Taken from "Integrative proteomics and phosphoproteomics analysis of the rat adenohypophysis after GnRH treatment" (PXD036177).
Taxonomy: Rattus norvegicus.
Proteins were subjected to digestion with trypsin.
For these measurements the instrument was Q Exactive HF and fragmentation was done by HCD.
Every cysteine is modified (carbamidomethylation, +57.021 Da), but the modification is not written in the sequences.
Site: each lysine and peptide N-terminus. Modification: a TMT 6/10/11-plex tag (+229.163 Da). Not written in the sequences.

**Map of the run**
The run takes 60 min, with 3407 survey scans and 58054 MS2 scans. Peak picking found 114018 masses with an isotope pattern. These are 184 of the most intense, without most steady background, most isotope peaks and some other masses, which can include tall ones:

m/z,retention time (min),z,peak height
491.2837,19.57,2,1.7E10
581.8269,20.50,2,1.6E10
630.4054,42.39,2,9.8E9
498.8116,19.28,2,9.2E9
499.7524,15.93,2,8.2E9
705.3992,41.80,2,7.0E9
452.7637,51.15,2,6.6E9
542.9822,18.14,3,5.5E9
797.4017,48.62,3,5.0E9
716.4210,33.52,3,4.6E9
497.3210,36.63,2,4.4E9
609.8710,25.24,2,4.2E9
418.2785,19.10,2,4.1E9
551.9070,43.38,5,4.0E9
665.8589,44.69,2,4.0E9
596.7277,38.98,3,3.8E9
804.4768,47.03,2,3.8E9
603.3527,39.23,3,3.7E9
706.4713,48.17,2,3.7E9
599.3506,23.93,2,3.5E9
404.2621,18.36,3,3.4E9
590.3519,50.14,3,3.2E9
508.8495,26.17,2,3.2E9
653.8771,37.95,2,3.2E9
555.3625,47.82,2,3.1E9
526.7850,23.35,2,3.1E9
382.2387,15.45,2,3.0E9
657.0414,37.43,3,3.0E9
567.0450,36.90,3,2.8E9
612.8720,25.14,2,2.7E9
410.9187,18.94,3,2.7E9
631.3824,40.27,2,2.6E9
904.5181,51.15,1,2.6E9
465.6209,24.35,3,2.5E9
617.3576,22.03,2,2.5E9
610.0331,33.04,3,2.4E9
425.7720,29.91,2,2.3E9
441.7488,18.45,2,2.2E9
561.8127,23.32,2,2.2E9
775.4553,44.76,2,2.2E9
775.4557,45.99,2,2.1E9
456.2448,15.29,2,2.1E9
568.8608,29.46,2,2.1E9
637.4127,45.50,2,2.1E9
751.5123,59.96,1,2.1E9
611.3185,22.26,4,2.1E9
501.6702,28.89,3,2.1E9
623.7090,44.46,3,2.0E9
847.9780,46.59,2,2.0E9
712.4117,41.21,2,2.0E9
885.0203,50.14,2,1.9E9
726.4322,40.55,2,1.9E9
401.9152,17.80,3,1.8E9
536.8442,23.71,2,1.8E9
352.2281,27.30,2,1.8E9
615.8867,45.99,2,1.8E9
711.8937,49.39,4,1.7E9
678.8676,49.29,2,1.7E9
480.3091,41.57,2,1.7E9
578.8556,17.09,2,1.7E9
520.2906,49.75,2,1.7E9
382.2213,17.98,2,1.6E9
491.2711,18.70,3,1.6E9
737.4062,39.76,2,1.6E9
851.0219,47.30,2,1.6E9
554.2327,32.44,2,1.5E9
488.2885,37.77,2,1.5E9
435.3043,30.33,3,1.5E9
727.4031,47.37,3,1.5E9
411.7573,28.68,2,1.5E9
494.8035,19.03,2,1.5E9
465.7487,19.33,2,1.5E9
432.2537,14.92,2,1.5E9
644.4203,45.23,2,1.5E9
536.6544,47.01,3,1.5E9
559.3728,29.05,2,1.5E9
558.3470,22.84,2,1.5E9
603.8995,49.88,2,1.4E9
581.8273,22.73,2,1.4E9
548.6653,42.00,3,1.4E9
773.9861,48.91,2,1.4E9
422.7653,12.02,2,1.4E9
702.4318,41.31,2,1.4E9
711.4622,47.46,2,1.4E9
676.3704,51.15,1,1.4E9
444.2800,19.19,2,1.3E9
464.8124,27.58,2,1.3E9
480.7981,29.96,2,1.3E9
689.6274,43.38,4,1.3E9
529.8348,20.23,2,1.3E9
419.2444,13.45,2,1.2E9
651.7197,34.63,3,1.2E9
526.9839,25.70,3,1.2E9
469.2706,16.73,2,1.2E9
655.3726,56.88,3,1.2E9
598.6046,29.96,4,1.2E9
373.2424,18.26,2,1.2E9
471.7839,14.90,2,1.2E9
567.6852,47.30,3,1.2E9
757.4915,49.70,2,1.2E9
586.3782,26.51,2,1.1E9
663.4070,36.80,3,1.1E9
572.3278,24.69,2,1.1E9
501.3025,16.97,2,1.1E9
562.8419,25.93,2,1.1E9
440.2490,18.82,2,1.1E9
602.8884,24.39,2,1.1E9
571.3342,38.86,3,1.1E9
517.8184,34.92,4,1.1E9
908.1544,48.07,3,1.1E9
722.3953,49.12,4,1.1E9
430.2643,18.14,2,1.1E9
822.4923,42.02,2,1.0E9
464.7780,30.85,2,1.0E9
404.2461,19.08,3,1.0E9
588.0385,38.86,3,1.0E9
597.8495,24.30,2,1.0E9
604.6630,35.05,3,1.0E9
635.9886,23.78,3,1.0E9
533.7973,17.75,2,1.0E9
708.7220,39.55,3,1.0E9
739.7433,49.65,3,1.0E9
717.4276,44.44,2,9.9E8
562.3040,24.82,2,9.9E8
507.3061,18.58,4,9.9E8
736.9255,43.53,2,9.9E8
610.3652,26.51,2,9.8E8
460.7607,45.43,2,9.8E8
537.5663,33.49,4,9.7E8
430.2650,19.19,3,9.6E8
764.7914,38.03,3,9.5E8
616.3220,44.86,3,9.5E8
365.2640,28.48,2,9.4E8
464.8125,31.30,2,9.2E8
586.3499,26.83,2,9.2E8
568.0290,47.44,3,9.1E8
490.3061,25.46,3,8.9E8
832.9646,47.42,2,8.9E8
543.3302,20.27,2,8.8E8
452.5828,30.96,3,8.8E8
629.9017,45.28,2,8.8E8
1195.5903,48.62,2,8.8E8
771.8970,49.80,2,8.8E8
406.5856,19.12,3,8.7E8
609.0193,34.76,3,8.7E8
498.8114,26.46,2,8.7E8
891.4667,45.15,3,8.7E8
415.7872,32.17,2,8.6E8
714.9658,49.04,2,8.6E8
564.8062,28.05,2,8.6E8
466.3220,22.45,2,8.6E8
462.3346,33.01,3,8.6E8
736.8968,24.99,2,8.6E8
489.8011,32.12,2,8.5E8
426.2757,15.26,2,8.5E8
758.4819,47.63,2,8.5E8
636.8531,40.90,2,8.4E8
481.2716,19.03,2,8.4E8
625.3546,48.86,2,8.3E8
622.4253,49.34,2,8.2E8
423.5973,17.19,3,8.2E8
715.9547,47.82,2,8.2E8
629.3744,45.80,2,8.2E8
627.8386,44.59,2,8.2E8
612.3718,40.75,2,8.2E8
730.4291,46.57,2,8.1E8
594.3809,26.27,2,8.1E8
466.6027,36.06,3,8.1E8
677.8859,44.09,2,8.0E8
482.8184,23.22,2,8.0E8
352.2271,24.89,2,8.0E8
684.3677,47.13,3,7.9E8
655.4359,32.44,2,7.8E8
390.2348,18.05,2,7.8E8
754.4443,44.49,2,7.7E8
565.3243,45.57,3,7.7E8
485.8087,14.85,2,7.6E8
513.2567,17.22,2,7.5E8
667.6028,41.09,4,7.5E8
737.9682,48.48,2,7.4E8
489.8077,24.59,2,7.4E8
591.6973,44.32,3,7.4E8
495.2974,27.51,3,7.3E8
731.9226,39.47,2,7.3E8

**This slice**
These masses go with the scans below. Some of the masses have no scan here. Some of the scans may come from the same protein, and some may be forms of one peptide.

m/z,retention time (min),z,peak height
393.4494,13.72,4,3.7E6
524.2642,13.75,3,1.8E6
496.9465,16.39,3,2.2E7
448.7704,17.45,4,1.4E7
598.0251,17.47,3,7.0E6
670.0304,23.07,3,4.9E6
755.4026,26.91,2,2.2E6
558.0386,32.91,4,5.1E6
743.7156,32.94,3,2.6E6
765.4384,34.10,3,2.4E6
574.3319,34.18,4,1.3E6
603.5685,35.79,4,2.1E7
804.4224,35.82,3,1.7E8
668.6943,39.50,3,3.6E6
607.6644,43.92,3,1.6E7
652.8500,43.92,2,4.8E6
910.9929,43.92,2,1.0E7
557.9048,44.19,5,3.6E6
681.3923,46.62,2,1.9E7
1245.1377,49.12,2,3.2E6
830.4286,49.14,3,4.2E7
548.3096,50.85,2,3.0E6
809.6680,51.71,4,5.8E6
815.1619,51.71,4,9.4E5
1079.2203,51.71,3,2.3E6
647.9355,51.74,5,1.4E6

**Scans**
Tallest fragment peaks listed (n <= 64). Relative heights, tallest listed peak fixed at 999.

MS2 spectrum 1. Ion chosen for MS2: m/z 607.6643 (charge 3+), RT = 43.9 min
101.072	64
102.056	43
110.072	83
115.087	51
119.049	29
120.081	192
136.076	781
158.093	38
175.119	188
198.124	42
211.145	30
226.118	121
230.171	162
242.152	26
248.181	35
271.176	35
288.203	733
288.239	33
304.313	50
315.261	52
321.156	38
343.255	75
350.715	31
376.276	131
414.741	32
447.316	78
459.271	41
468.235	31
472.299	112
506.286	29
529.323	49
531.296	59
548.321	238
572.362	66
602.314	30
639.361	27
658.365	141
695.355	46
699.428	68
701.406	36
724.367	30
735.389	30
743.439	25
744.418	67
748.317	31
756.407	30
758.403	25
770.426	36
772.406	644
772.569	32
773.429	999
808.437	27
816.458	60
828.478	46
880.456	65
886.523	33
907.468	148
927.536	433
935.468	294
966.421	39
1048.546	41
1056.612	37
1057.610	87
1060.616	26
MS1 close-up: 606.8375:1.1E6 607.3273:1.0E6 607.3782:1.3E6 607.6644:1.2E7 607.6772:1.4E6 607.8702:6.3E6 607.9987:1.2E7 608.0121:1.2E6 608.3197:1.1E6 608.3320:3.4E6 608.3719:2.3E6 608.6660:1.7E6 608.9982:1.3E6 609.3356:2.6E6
Candidates:
1. IEGENYLPQPIYR (confidence 0.99)
From: Thioredoxin reductase-like selenoprotein T (Selenot, Q1H5H1)
Marked peaks:
- 773.43: y6
- 136.08: imm. Y
- 772.41: b5
- 935.47: b6
- 548.32: y4
- 175.12: y1
- 230.17: cleaved tag
- 658.37: b4
- 226.12: int. PQ
- 472.30: b2
- 343.26: b1
- 101.07: imm. Q
- 531.30: y4-NH3
- 315.26: a1
- 529.32: b3
- 102.06: imm. E
- 198.12: int. PQ-CO
- 1048.55: b7
- 321.16: y2-NH3
- 158.09: y1-NH3
- 886.52: y7
- 756.41: y6-NH3
- 211.15: int. LP

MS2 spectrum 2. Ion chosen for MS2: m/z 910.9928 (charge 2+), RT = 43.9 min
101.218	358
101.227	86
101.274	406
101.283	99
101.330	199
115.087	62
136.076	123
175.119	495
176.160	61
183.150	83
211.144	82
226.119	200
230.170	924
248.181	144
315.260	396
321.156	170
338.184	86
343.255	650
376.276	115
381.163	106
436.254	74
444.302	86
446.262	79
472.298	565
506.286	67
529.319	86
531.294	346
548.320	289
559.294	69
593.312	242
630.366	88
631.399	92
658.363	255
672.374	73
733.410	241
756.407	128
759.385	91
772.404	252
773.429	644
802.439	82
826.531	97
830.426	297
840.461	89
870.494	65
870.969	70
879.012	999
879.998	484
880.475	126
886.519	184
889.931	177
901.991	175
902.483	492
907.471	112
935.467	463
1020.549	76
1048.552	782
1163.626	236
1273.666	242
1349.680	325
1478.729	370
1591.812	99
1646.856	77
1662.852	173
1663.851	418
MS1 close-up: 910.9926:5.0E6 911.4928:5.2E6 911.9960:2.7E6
Same neutral mass as scan 1, in a different charge state and at about the same time. Recurring here: that scan's b4, b5, b6, b7, y1, y4, y6 and y7.
Candidates:
1. IEGENYLPQPIYR (confidence 0.99)
From: Thioredoxin reductase-like selenoprotein T (Selenot, Q1H5H1)
Marked peaks:
- 230.17: cleaved tag
- 1048.55: b7
- 343.26: b1
- 773.43: y6
- 472.30: b2
- 175.12: y1
- 902.48: prec-NH3²⁺
- 935.47: b6
- 315.26: a1
- 1478.73: y12
- 531.29: y4-NH3
- 1349.68: y11
- 548.32: y4
- 658.36: b4
- 772.40: b5
- 1273.67: b9
- 1163.63: y9
- 226.12: int. PQ
- 886.52: y7
- 901.99: prec-H2O²⁺
- 321.16: y2-NH3
- 756.41: y6-NH3
- 136.08: imm. Y
- 907.47: a6
- 630.37: a4
- 338.18: y2
- 444.30: a2
- 529.32: b3
- 183.15: int. LP-CO
- 211.14: int. LP
- 1646.86: b12
- 436.25: int. LPQP

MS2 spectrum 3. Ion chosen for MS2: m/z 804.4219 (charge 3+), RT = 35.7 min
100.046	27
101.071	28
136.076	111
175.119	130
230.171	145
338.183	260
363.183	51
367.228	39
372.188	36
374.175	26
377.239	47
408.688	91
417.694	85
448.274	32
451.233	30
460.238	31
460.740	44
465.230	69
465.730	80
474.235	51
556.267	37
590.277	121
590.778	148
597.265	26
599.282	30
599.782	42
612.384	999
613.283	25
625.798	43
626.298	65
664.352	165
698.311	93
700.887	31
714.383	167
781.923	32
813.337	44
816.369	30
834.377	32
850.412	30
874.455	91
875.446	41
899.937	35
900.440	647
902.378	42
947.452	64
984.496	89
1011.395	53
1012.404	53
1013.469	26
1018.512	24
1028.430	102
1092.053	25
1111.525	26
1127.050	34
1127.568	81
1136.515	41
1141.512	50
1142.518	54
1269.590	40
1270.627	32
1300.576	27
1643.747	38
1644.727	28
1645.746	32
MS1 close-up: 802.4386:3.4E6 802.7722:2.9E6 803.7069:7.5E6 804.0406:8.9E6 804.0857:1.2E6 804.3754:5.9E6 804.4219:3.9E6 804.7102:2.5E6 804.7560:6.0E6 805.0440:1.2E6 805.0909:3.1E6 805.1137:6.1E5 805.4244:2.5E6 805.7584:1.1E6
Candidates:
1. FATDGEGYKPCDPQVIR (confidence 0.90)
From: Spectrin beta chain (Sptbn1, A6JQC5)
Marked peaks:
- 612.38: y5
- 900.44: b12²⁺
- 714.38: b9²⁺
- 664.35: b4
- 230.17: cleaved tag
- 175.12: y1
- 136.08: imm. Y
- 874.46: y13²⁺
- 984.50: y8
- 377.24: b1
- 448.27: b2
- 850.41: b6
- 101.07: imm. Q
Likely also present: HYGCSLYSAIQSDTSGDYR, 3+, precursor 803.71. Ions: y2 338.18, y5 597.27, y6 698.31, y7 813.34, b5 834.38, y9 1028.43, y10 1141.51

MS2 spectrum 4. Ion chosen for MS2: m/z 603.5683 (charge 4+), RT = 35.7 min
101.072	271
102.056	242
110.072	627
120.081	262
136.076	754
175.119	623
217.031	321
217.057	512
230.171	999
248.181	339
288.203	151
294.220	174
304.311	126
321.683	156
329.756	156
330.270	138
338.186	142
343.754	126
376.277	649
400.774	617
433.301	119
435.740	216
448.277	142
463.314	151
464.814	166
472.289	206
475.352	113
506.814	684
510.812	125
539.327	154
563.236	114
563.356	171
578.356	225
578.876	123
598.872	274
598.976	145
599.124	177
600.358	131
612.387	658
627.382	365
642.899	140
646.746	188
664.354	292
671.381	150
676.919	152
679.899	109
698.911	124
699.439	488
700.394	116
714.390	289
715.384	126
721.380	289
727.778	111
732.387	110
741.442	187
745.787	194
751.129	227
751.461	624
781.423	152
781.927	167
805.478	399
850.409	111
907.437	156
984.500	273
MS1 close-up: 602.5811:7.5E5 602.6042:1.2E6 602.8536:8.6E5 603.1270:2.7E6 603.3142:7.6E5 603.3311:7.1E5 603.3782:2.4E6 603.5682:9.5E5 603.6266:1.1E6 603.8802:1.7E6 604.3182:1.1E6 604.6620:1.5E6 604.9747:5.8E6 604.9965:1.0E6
The same neutral mass as scan 3, at another charge and at about the same time. Recurring here: scan 3's b2, b4, b6, b9²⁺, y1, y5 and y8.
Candidates:
1. FATDGEGYKPCDPQVIR (confidence 0.99)
From: Spectrin beta chain (Sptbn1, A6JQC5)
Marked peaks:
- 230.17: cleaved tag
- 136.08: imm. Y
- 612.39: y5
- 175.12: y1
- 664.35: b4
- 721.38: b5
- 714.39: b9²⁺
- 984.50: y8
- 101.07: imm. Q
- 120.08: imm. F
- 102.06: imm. E
- 578.36: int. GYK
- 781.93: y11²⁺ iso1
- 907.44: b7
- 781.42: y11²⁺
- 288.20: y2
- 671.38: y9²⁺
- 448.28: b2
- 850.41: b6

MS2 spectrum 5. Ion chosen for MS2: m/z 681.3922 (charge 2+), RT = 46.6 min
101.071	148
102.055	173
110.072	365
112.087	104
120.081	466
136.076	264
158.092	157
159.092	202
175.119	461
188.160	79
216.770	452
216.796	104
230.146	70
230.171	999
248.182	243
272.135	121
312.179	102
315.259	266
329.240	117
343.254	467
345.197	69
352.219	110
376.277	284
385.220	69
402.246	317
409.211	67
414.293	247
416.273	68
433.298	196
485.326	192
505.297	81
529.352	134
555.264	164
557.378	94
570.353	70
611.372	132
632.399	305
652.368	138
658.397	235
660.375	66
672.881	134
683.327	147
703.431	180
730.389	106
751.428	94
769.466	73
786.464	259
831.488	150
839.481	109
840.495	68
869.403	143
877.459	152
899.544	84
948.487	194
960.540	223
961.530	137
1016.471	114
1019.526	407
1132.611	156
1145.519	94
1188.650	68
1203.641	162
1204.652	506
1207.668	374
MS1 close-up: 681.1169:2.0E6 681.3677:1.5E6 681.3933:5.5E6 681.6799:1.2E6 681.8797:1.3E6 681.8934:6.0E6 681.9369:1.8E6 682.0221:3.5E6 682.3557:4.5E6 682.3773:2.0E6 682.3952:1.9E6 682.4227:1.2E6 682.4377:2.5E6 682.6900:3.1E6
Candidates:
1. LAAFAQELGGR (confidence 0.99)
From: Vacuolar protein sorting-associated protein 51 homolog (Vps51, A6HZC7)
Marked peaks:
- 230.17: cleaved tag
- 343.25: b1
- 120.08: imm. F
- 175.12: y1
- 1019.53: y10
- 402.25: y4
- 632.40: b4
- 315.26: a1
- 414.29: b2
- 960.54: b7
- 948.49: y9
- 485.33: b3
- 703.43: b5
- 102.06: imm. E
- 158.09: y1-NH3
- 877.46: y8
- 831.49: b6
- 101.07: imm. Q
- 672.88: prec-NH3²⁺
- 272.14: y3-NH3
- 730.39: y7
- 112.09: imm. R-NH3
- 385.22: y4-NH3

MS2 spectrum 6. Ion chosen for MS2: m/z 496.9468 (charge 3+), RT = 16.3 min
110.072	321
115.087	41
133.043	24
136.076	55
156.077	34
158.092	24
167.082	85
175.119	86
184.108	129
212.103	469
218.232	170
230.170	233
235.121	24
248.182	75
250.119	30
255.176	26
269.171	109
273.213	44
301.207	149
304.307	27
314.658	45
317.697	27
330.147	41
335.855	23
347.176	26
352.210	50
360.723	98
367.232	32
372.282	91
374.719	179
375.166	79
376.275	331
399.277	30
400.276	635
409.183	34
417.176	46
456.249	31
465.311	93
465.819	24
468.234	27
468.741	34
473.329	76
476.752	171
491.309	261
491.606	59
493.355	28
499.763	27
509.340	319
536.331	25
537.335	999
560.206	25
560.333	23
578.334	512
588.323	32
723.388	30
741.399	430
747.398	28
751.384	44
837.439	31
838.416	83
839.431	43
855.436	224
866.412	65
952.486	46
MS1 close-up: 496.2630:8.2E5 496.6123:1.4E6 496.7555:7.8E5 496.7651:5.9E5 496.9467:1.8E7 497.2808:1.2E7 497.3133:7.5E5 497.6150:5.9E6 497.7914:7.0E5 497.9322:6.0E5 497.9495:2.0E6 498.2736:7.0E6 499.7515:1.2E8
Candidates: no peptide assigned

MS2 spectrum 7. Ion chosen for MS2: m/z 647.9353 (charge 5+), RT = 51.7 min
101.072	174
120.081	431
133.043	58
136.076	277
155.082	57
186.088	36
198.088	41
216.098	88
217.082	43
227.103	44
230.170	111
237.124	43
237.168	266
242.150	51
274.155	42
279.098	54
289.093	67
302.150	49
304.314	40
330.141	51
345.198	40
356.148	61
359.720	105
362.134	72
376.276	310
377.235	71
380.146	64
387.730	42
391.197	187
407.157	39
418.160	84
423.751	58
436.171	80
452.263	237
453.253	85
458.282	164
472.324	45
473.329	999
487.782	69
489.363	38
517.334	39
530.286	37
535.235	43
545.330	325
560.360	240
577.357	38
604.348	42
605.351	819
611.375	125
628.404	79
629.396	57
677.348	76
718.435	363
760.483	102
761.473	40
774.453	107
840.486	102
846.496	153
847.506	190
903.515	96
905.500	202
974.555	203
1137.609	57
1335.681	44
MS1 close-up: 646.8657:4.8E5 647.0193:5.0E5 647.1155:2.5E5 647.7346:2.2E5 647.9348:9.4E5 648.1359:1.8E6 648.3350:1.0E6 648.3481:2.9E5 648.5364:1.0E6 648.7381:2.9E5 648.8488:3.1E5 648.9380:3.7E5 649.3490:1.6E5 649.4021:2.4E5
Candidates:
1. DLFLQGAYDTISQNFGTCQSLSSPK (confidence 0.99)
From: Dipeptidyl peptidase 2 (Dpp7, Q9EPB1)
Marked peaks:
- 473.33: y2
- 605.35: b3
- 120.08: imm. F
- 718.44: b4
- 376.28: y1
- 136.08: imm. Y
- 237.17: y2²⁺
- 560.36: y3
- 974.56: b7
- 847.51: y6
- 101.07: imm. Q
- 458.28: b2
- 846.50: b5
- 230.17: cleaved tag
- 760.48: y5
- 903.52: b6
- 216.10: int. SQ
- 362.13: int. YDT-H2O
- 380.15: int. YDT
- 133.04: imm. C(cam)
- 1137.61: b8
- 279.10: int. YD
- 330.14: int. SQN
- 242.15: int. LQ
- 1335.68: b10-H2O
- 217.08: int. DT
- 198.09: int. SQ-H2O
- 345.20: b1
- 407.16: int. GAYD
- 577.36: a3
- 186.09: int. QG

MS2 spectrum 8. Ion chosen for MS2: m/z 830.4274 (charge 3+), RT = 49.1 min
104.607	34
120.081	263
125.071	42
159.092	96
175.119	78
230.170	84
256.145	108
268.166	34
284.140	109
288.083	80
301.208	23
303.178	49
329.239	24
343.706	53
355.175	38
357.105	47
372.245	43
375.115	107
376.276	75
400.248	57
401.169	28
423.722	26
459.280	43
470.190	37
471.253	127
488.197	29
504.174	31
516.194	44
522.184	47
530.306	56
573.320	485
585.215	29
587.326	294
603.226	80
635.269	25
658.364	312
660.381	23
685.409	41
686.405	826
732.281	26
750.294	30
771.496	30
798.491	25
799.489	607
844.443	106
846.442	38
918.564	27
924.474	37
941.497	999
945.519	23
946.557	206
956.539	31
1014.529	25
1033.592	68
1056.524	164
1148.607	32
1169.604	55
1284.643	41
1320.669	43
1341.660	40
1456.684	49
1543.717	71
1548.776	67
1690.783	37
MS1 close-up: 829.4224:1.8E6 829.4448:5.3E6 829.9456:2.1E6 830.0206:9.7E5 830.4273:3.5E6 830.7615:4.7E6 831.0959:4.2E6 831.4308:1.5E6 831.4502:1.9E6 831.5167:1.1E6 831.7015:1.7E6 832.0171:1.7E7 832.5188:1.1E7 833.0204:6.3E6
Candidates:
1. AASNIIFSN[Deamidated]GDLDPWAGGGIQR (confidence 0.99)
From: Dipeptidyl peptidase 2 (Dpp7, Q9EPB1)
Marked peaks:
- 941.50: y9
- 686.41: b5
- 799.49: b6
- 573.32: b4
- 658.36: y7
- 587.33: y6
- 120.08: imm. F
- 946.56: b7
- 1056.52: y10
- 471.25: y9²⁺
- 284.14: int. PW
- 256.15: int. PW-CO
- 375.12: int. SN[Deamidated]GD
- 844.44: y8
- 159.09: imm. W
- 230.17: cleaved tag
- 288.08: int. N[Deamidated]GD
- 175.12: y1
- 1543.72: y15
- 1033.59: b8
- 1548.78: b13
- 530.31: y5
- 1169.60: y11
- 303.18: y2
- 1456.68: y14
- 1320.67: b11
- 459.28: b3
- 372.25: b2
- 1284.64: y12
- 1341.66: y13
- 355.18: int. PWA
- 924.47: y9-NH3
- 1690.78: y16
- 1148.61: b9
- 771.50: a6
- 401.17: int. N[Deamidated]GDL
- 918.56: a7
- 301.21: b1

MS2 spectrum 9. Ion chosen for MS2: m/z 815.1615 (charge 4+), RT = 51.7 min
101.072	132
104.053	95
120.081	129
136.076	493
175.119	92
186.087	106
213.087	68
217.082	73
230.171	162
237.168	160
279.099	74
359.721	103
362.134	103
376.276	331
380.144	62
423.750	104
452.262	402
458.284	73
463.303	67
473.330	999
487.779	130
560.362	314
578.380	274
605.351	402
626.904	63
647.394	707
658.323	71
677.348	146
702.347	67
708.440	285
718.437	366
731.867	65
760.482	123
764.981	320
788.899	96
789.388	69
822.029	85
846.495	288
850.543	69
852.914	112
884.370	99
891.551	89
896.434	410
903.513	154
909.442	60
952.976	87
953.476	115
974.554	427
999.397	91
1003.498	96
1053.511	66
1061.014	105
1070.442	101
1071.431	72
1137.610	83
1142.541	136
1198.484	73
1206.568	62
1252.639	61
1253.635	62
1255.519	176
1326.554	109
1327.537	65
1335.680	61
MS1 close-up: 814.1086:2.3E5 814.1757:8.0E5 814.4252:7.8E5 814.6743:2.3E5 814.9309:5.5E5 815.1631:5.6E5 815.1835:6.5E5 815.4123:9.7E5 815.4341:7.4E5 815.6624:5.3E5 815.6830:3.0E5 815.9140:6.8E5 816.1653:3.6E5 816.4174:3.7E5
Candidates: unassigned

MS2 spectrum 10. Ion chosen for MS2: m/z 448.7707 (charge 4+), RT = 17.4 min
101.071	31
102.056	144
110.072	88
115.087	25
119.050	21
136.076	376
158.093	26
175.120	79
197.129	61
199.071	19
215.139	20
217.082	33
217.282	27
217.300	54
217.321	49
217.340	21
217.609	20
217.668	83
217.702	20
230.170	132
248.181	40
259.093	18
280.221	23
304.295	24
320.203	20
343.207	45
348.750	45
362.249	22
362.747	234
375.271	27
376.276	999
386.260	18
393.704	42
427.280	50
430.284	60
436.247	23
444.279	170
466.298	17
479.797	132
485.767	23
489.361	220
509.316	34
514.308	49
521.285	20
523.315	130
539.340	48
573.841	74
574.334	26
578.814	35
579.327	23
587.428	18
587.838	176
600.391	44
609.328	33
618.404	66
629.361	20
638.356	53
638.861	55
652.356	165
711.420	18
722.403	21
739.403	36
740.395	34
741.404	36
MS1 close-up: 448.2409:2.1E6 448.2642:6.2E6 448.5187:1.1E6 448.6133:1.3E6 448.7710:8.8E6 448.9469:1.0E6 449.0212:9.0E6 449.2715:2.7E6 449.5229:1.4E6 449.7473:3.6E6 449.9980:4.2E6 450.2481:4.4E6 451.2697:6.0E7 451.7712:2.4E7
Candidates:
1. KHYASEEIK (confidence 0.99)
From: Spectrin beta chain (Sptbn1, A6JQC5)
Marked peaks:
- 376.28: y1
- 136.08: imm. Y
- 362.75: b2²⁺
- 489.36: y2
- 587.84: b6²⁺
- 444.28: b3²⁺
- 652.36: b7²⁺
- 102.06: imm. E
- 230.17: cleaved tag
- 479.80: b4²⁺
- 523.32: b5²⁺
- 110.07: imm. H
- 618.40: y3
- 514.31: b5-H2O²⁺
- 600.39: y3-H2O
- 217.08: int. SE
- 579.33: b6-NH3²⁺
- 320.20: b4³⁺
- 199.07: int. SE-H2O
- 587.43: b1
- 259.09: int. EE

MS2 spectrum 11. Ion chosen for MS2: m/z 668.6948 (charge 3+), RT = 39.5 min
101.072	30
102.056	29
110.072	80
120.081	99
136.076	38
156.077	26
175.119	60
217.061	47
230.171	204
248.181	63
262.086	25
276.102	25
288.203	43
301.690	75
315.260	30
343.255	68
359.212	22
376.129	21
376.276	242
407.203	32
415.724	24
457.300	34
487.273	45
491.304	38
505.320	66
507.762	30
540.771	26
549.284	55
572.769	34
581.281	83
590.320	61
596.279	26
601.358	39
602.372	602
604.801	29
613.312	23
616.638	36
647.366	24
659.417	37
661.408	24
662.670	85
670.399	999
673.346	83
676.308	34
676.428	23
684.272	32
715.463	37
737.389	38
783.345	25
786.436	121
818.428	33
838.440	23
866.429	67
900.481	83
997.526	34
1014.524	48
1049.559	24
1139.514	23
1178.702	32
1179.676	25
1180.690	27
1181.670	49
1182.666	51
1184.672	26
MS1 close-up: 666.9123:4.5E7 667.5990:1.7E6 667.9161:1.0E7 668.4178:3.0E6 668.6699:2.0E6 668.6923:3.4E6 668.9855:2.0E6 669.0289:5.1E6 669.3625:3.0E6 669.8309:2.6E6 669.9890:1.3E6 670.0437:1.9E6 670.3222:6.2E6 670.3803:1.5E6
Candidates:
1. EQWLNNM[Oxidation]QIPEK (confidence 0.99)
From: Spectrin beta chain (Sptbn1, A6JQC5)
Marked peaks:
- 602.37: y3
- 376.28: y1
- 230.17: cleaved tag
- 786.44: b4
- 673.35: b3
- 900.48: b5
- 301.69: y3²⁺
- 505.32: y2
- 1014.52: b6
- 487.27: b2
- 715.46: y4
- 101.07: imm. Q
- 102.06: imm. E
- 359.21: b1
- 376.13: int. NNM[Oxidation]

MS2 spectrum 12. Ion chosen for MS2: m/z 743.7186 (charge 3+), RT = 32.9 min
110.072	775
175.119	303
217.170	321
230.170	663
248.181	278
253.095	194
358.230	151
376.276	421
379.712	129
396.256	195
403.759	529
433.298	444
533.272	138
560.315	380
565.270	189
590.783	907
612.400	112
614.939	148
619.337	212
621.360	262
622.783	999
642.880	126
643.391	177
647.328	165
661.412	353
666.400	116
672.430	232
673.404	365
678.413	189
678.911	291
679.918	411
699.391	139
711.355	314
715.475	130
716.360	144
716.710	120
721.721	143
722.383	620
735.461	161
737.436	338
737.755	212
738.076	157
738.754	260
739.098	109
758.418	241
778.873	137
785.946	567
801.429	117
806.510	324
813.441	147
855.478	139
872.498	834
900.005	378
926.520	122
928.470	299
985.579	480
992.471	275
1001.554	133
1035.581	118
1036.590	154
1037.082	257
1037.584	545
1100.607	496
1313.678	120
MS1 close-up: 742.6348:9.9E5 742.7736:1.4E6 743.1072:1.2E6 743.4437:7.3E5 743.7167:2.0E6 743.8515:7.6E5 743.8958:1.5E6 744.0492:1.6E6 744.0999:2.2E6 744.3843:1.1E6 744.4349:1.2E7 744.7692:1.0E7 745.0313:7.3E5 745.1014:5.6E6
Candidates:
1. M[Oxidation]HTTFEHDIQALGTQVR (confidence 0.99)
From: Spectrin beta chain (Sptbn1, A6JQC5)
Marked peaks:
- 622.78: b8²⁺
- 872.50: y8
- 110.07: imm. H
- 230.17: cleaved tag
- 722.38: prec-CH4SO³⁺
- 1100.61: y10
- 985.58: y9
- 560.32: y5
- 673.40: y6
- 175.12: y1
- 928.47: b6-CH4SO
- 992.47: b6
- 619.34: y11²⁺
- 565.27: b7²⁺
- 716.36: b4
- 855.48: y8-NH3
- 778.87: b11²⁺

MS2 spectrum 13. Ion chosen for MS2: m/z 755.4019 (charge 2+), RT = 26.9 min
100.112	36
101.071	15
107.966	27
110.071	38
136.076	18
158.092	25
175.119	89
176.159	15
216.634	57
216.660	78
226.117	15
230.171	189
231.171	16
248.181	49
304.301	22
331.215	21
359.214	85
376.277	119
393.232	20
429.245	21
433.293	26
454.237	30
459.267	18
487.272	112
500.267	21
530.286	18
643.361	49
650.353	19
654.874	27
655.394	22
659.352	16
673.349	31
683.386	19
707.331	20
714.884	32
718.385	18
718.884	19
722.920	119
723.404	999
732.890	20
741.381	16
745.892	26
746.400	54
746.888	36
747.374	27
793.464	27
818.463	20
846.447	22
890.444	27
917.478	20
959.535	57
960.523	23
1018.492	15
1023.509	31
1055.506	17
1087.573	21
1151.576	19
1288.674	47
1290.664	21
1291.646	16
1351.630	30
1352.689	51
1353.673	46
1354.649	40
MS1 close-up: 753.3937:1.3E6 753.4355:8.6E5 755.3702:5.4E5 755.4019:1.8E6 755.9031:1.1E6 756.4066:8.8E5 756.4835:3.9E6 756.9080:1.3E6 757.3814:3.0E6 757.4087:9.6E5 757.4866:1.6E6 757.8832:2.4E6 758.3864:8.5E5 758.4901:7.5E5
Candidates:
1. EQPVYAM[Oxidation]TGLR (confidence 0.99)
From: Acylglycerol kinase, mitochondrial (Agk, D3Z9L0)
Marked peaks:
- 487.27: b2
- 175.12: y1
- 359.21: b1
- 746.40: prec-H2O²⁺
- 746.89: prec-NH3²⁺
- 1023.51: y9
- 158.09: y1-NH3
- 846.45: b5
- 655.39: a4
- 1087.57: y10-CH4SO
- 429.25: y4-NH3
- 331.22: a1
- 917.48: b6
- 1151.58: y10
- 683.39: b4
- 459.27: a2
- 136.08: imm. Y
- 101.07: imm. Q

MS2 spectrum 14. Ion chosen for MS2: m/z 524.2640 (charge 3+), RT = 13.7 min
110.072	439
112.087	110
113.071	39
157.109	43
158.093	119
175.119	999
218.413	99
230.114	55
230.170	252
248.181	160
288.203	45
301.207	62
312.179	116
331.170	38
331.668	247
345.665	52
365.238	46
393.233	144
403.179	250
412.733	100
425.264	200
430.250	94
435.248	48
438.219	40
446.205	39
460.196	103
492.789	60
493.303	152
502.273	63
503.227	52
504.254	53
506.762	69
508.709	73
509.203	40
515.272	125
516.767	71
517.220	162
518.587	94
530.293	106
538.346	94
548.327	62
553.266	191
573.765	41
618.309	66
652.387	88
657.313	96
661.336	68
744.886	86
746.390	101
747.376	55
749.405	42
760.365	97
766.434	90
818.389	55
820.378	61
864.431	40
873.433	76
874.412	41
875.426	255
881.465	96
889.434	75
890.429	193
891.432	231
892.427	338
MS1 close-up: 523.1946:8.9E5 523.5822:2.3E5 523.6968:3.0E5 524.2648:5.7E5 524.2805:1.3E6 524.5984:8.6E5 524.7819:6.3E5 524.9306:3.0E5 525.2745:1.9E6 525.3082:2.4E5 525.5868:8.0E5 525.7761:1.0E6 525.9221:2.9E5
Candidates:
1. YCHDNNIIHR (confidence 0.99)
From: Peripheral plasma membrane protein CASK (Cask, Q62915)
Marked peaks:
- 175.12: y1
- 110.07: imm. H
- 230.17: cleaved tag
- 403.18: b4²⁺
- 425.26: y3
- 553.27: b2
- 517.22: b6²⁺
- 393.23: b1
- 158.09: y1-NH3
- 312.18: y2
- 112.09: imm. R-NH3
- 460.20: b5²⁺
- 881.47: y7
- 518.59: prec-NH3³⁺
- 538.35: y4
- 766.43: y6
- 652.39: y5
- 508.71: b6-NH3²⁺
- 345.67: b3²⁺
- 365.24: a1
- 157.11: y1-H2O
- 749.41: y6-NH3
- 573.77: b7²⁺
- 864.43: y7-NH3

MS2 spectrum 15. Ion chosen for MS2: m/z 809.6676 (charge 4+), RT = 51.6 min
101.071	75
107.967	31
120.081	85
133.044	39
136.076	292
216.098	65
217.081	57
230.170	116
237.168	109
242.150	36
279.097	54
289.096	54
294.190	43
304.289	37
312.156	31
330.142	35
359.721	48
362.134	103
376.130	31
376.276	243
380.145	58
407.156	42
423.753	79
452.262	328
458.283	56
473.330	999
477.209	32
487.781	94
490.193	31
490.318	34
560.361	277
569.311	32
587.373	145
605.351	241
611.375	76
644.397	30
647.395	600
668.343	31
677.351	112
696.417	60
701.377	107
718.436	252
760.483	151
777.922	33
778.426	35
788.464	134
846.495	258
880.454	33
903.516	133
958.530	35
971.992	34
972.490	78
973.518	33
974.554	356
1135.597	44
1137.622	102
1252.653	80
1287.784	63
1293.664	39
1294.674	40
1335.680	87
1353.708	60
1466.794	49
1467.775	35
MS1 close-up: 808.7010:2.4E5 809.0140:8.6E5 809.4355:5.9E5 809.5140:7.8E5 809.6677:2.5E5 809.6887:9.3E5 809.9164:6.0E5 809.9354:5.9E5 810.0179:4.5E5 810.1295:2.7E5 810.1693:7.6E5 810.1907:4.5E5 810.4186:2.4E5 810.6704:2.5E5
Same neutral mass as scan 7, in a different charge state and at about the same time. Recurring here: that scan's b6, b7, b8, y1, y2, y2²⁺, y3 and y5.
Candidates:
1. DLFLQGAYDTISQNFGTCQSLSSPK (confidence 0.99)
From: Dipeptidyl peptidase 2 (Dpp7, Q9EPB1)
Marked peaks:
- 473.33: y2
- 647.40: y4
- 974.55: b7
- 136.08: imm. Y
- 560.36: y3
- 846.50: b5
- 718.44: b4
- 376.28: y1
- 605.35: b3
- 760.48: y5
- 903.52: b6
- 230.17: cleaved tag
- 237.17: y2²⁺
- 362.13: int. YDT-H2O
- 1137.62: b8
- 1335.68: b10-H2O
- 120.08: imm. F
- 1252.65: b9
- 101.07: imm. Q
- 216.10: int. SQ
- 380.15: int. YDT
- 217.08: int. DT
- 458.28: b2
- 289.10: int. CQ
- 279.10: int. YD
- 1135.60: y8
- 407.16: int. GAYD
- 1294.67: y10 iso1
- 1293.66: y10
- 133.04: imm. C(cam)
- 242.15: int. LQ
- 330.14: int. SQN
- 477.21: int. SQNF
- 376.13: int. CQS

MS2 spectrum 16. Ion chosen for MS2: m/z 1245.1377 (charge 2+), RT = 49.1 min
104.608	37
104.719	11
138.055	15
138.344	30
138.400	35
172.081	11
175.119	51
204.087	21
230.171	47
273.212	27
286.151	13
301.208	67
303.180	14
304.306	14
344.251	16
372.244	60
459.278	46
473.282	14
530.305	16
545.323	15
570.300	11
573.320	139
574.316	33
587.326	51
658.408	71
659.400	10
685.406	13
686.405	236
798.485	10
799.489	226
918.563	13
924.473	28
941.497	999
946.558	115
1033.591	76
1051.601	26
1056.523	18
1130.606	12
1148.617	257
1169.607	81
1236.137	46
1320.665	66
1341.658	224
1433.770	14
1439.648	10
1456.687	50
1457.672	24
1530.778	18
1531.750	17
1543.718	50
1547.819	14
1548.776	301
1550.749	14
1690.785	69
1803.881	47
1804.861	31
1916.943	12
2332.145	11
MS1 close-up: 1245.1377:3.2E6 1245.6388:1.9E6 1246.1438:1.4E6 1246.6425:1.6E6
The same neutral mass as scan 8, in a different charge state and at about the same time. Shared peaks include scan 8's y6, y9, y10, y11, y13, y14, y15 and y16.
Candidates:
1. AASNIIFSN[Deamidated]GDLDPWAGGGIQR (confidence 0.99)
From: Dipeptidyl peptidase 2 (Dpp7, Q9EPB1)
Marked peaks:
- 941.50: y9
- 1548.78: b13
- 1148.62: b9
- 686.41: b5
- 799.49: b6
- 1341.66: y13
- 573.32: b4
- 946.56: b7
- 1169.61: y11
- 1033.59: b8
- 658.41: a5
- 1690.79: y16
- 301.21: b1
- 1320.67: b11
- 372.24: b2
- 175.12: y1
- 587.33: y6
- 1543.72: y15
- 1456.69: y14
- 230.17: cleaved tag
- 1803.88: y17
- 1236.14: prec-H2O²⁺
- 459.28: b3
- 924.47: y9-NH3
- 273.21: a1
- 1056.52: y10
- 1530.78: b13-H2O
- 1531.75: b13-NH3
- 344.25: a2
- 530.31: y5
- 545.32: a4
- 303.18: y2
- 473.28: y4
- 918.56: a7
- 286.15: y2-NH3
- 1916.94: y18
- 1130.61: b9-H2O
- 570.30: y6-NH3
- 1439.65: y14-NH3

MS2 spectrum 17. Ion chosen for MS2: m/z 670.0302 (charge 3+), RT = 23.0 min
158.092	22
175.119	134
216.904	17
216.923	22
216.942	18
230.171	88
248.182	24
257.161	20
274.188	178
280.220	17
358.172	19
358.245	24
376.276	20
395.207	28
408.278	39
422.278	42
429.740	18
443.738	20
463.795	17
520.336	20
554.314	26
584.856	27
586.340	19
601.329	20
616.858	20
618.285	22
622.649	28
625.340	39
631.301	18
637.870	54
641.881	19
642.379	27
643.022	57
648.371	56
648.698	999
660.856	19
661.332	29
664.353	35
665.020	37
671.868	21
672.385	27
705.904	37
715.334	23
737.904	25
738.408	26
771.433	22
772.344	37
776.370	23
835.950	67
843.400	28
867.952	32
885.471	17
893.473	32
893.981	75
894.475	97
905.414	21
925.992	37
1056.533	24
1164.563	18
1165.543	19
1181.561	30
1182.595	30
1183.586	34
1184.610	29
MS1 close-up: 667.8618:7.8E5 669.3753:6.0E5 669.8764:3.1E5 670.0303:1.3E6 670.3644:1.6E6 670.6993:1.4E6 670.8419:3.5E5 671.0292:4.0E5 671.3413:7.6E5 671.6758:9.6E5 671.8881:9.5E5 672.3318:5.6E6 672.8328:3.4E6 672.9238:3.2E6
Candidates:
1. KQQM[Oxidation]LENQMEVR (confidence 0.99)
From: Spectrin beta chain (Sptbn1, A6JQC5)
Marked peaks:
- 648.70: prec-CH4SO³⁺
- 274.19: y2
- 175.12: y1
- 230.17: cleaved tag
- 422.28: b3²⁺
- 664.35: prec-NH3³⁺
- 867.95: b10²⁺
- 738.41: b8²⁺ iso1
- 737.90: b8²⁺
- 358.25: b2²⁺
- 776.37: y6
- 158.09: y1-NH3
- 905.41: y7
- 257.16: y2-NH3
- 616.86: b6²⁺
- 1165.54: y9

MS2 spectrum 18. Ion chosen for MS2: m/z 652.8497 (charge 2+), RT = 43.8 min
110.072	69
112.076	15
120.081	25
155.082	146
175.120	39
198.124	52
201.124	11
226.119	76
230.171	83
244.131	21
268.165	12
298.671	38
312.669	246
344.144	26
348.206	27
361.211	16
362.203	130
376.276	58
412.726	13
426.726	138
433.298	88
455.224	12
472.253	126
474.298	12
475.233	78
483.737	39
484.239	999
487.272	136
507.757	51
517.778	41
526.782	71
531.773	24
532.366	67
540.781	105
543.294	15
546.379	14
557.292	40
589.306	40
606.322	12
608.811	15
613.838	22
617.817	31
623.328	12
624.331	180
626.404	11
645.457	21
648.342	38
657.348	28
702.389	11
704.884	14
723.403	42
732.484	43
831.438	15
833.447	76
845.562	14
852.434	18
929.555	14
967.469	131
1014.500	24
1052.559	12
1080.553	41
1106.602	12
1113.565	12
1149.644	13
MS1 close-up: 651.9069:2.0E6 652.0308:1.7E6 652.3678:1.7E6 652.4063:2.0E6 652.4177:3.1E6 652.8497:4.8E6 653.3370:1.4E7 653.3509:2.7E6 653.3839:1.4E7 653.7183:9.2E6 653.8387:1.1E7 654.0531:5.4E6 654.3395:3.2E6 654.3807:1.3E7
Candidates:
1. MLMLDPAER (confidence 0.45)
From: Peripheral plasma membrane protein CASK (Cask, Q62915), if the peptide is right
Marked peaks:
- 472.25: y4
- 230.17: cleaved tag
- 833.45: b5
- 175.12: y1
- 361.21: b1
- 455.22: y4-NH3
- 474.30: b2

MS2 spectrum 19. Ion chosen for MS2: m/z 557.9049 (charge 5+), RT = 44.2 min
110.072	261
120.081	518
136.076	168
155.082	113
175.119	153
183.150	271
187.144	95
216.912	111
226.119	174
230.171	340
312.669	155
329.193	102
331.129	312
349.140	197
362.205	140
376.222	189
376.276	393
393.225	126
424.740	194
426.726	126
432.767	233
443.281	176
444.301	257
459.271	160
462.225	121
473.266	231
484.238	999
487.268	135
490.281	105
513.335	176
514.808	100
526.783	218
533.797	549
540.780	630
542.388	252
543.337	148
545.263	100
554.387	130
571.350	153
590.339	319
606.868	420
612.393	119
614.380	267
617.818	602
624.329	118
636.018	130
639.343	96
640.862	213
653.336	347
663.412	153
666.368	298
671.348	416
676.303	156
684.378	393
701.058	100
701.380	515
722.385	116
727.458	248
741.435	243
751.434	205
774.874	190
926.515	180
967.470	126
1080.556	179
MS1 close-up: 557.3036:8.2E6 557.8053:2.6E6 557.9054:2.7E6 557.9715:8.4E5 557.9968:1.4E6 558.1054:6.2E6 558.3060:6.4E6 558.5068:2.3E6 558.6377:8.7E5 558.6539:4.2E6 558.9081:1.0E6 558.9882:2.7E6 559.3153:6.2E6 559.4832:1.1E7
Candidates:
1. AADHVEDLPGALSTLSDLHTHK (confidence 0.75)
Marked peaks:
- 484.24: b7²⁺
- 540.78: b8²⁺
- 617.82: b10²⁺
- 533.80: y7²⁺
- 376.28: y1
- 684.38: y10²⁺
- 653.34: b11²⁺
- 230.17: cleaved tag
- 590.34: y8²⁺
- 614.38: y3
- 110.07: imm. H
- 432.77: y5²⁺
- 640.86: y9²⁺
- 376.22: y4²⁺
- 1080.56: b8
- 513.34: y2
- 226.12: int. PGA
- 312.67: b4²⁺
- 362.21: b5²⁺
- 487.27: b3
- 967.47: b7
- 426.73: b6²⁺
- 624.33: b4
- 155.08: int. PG
- 490.28: y6²⁺

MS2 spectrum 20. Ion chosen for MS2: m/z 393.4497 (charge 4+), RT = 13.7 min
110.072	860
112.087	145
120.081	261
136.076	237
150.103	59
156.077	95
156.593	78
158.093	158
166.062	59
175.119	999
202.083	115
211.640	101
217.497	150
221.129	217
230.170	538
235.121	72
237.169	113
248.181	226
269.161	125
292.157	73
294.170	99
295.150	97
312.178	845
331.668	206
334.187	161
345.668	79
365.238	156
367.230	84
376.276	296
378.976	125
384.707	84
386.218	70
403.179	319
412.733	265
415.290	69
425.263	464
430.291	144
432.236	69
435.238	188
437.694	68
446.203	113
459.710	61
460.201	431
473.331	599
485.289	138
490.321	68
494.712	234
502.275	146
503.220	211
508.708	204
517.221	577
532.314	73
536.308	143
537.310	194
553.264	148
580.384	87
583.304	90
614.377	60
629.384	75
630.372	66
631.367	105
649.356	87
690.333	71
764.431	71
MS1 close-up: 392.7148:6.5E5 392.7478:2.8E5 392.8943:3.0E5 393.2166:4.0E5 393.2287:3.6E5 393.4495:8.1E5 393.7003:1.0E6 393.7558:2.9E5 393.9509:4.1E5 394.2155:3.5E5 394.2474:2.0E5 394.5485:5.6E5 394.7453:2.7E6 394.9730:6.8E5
Same neutral mass as scan 14, at another charge and at about the same time. The peaks in common include that scan's b2, b3²⁺, b4²⁺, b5²⁺, b6²⁺, y1, y2 and y3.
Candidates:
1. YCHDNNIIHR (confidence 0.99)
From: Peripheral plasma membrane protein CASK (Cask, Q62915)
Marked peaks:
- 175.12: y1
- 110.07: imm. H
- 312.18: y2
- 517.22: b6²⁺
- 230.17: cleaved tag
- 425.26: y3
- 460.20: b5²⁺
- 403.18: b4²⁺
- 136.08: imm. Y
- 508.71: b6-NH3²⁺
- 158.09: y1-NH3
- 365.24: a1
- 553.26: b2
- 112.09: imm. R-NH3
- 294.17: y2-H2O
- 295.15: y2-NH3
- 345.67: b3²⁺
- 156.59: y2²⁺

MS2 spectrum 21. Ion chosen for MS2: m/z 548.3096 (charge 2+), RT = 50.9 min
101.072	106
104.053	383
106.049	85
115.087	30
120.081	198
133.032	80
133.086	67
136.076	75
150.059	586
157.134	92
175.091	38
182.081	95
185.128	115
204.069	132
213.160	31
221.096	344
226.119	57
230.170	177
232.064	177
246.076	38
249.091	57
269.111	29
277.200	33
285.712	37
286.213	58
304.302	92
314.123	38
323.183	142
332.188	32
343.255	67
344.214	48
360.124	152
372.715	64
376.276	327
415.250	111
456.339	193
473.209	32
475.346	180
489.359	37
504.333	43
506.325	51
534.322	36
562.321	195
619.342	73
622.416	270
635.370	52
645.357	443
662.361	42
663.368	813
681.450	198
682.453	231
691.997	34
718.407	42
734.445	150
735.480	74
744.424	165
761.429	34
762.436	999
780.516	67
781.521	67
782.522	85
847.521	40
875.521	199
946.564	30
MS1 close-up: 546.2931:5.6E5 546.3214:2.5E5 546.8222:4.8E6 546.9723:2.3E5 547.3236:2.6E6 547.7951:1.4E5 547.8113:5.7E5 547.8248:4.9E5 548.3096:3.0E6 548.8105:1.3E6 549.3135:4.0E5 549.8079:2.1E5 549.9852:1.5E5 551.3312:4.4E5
Candidates:
1. NAFTVLAM (confidence 0.99)
From: Dipeptidyl peptidase 2 (Dpp7, Q9EPB1)
Marked peaks:
- 762.44: b5
- 663.37: b4
- 150.06: y1
- 645.36: b4-H2O
- 104.05: imm. M
- 221.10: y2
- 875.52: b6
- 120.08: imm. F
- 562.32: b3
- 230.17: cleaved tag
- 744.42: b5-H2O
- 734.45: a5
- 185.13: int. LA
- 415.25: b2
- 157.13: int. LA-CO
- 635.37: a4
- 344.21: b1
- 847.52: a6
- 534.32: a3
- 213.16: int. VL
- 946.56: b7

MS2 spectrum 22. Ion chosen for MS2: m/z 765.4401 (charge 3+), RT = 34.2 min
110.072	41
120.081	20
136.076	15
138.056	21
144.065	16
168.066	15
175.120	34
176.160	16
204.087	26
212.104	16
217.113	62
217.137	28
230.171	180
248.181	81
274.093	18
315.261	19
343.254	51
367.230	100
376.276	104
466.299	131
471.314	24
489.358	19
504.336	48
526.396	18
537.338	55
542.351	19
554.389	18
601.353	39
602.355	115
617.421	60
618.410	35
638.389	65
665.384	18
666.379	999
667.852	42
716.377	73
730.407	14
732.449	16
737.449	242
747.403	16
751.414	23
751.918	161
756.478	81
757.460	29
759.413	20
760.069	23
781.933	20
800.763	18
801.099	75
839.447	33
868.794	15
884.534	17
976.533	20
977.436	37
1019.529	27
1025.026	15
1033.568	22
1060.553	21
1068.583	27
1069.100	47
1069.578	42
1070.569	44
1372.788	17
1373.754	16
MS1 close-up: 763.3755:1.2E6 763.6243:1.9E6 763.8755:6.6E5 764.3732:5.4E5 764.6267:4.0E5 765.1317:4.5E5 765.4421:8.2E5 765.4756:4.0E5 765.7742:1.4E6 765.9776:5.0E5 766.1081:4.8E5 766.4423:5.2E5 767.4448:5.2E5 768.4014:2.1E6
Candidates:
1. LQAAYAGDKADDIQK (confidence 0.99)
From: Spectrin beta chain (Sptbn1, A6JQC5)
Marked peaks:
- 230.17: cleaved tag
- 376.28: y1
- 638.39: y7²⁺
- 617.42: y3
- 343.25: b1
- 504.34: y2
- 839.45: b12²⁺
- 1019.53: b8
- 471.31: b2
- 751.41: y10-NH3²⁺
- 976.53: y14²⁺
- 781.93: b11²⁺
- 315.26: a1
- 542.35: b3
- 1372.79: y8-H2O
- 732.45: y4
- 136.08: imm. Y

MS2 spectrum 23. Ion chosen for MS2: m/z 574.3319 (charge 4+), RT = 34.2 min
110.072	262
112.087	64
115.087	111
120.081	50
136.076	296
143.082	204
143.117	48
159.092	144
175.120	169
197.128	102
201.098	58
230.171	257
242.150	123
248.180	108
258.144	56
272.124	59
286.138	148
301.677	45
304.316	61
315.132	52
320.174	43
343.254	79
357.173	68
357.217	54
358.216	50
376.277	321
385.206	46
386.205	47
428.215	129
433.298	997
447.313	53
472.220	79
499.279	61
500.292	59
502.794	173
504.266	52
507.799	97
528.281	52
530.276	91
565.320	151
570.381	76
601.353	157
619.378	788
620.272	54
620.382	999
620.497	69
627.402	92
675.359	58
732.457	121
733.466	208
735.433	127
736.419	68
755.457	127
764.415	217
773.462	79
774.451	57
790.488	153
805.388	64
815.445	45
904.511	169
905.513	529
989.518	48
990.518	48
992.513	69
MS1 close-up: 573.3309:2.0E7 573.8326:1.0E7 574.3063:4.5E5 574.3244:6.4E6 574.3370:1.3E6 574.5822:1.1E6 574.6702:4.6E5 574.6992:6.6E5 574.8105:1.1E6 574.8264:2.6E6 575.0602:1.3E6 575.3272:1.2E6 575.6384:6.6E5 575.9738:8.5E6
The same neutral mass as scan 22, in a different charge state and at about the same time. Recurring here: scan 22's b1, y1 and y4.
Candidates:
1. LQAAYAGDKADDIQK (confidence 0.90)
From: Spectrin beta chain (Sptbn1, A6JQC5)
Marked peaks:
- 376.28: y1
- 136.08: imm. Y
- 230.17: cleaved tag
- 904.51: b7
- 732.46: y4
- 343.25: b1
- 358.22: y4-NH3²⁺

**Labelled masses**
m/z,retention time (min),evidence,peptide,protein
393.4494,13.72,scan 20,YCHDNNIIHR,Cask
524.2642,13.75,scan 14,YCHDNNIIHR,Cask
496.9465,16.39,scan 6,unknown,-
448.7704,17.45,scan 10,KHYASEEIK,Sptbn1
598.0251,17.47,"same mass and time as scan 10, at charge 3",KHYASEEIK,Sptbn1
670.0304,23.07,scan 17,KQQM[Oxidation]LENQMEVR,Sptbn1
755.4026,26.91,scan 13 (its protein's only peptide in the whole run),EQPVYAM[Oxidation]TGLR,Agk (rests on one peptide)
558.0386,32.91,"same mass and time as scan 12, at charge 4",M[Oxidation]HTTFEHDIQALGTQVR,Sptbn1
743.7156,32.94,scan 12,M[Oxidation]HTTFEHDIQALGTQVR,Sptbn1
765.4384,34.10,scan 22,LQAAYAGDKADDIQK,Sptbn1
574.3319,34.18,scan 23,LQAAYAGDKADDIQK,Sptbn1
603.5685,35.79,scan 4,FATDGEGYKPCDPQVIR,Sptbn1
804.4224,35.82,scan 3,FATDGEGYKPCDPQVIR,Sptbn1
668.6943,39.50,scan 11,EQWLNNM[Oxidation]QIPEK,Sptbn1
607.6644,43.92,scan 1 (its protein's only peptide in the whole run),IEGENYLPQPIYR,Selenot (rests on one peptide)
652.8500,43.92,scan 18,MLMLDPAER (only a guess),"Cask, if the peptide is right"
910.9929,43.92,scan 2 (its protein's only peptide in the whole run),IEGENYLPQPIYR,Selenot (rests on one peptide)
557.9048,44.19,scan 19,AADHVEDLPGALSTLSDLHTHK (uncertain),-
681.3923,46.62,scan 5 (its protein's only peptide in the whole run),LAAFAQELGGR,Vps51 (rests on one peptide)
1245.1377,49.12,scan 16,AASNIIFSN[Deamidated]GDLDPWAGGGIQR,Dpp7
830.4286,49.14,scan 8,AASNIIFSN[Deamidated]GDLDPWAGGGIQR,Dpp7
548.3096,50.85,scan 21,NAFTVLAM,Dpp7
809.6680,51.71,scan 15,DLFLQGAYDTISQNFGTCQSLSSPK,Dpp7
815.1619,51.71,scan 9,unknown,-
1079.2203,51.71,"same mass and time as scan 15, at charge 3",DLFLQGAYDTISQNFGTCQSLSSPK,Dpp7
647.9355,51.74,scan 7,DLFLQGAYDTISQNFGTCQSLSSPK,Dpp7

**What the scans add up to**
- Scans 3, 4, 10, 11, 12, 17, 22 and 23: 6 peptides of Spectrin beta chain (Sptbn1, A6JQC5). These scans cover residues 594-610, 869-880, 1421-1432, 1845-1861, 1870-1884 and 1981-1989 of its 2363 residues.
- Scans 7, 8, 15, 16 and 21: 3 peptides of Dipeptidyl peptidase 2 (Dpp7, Q9EPB1). These scans cover residues 239-263, 274-281 and 416-437 of its 500 residues.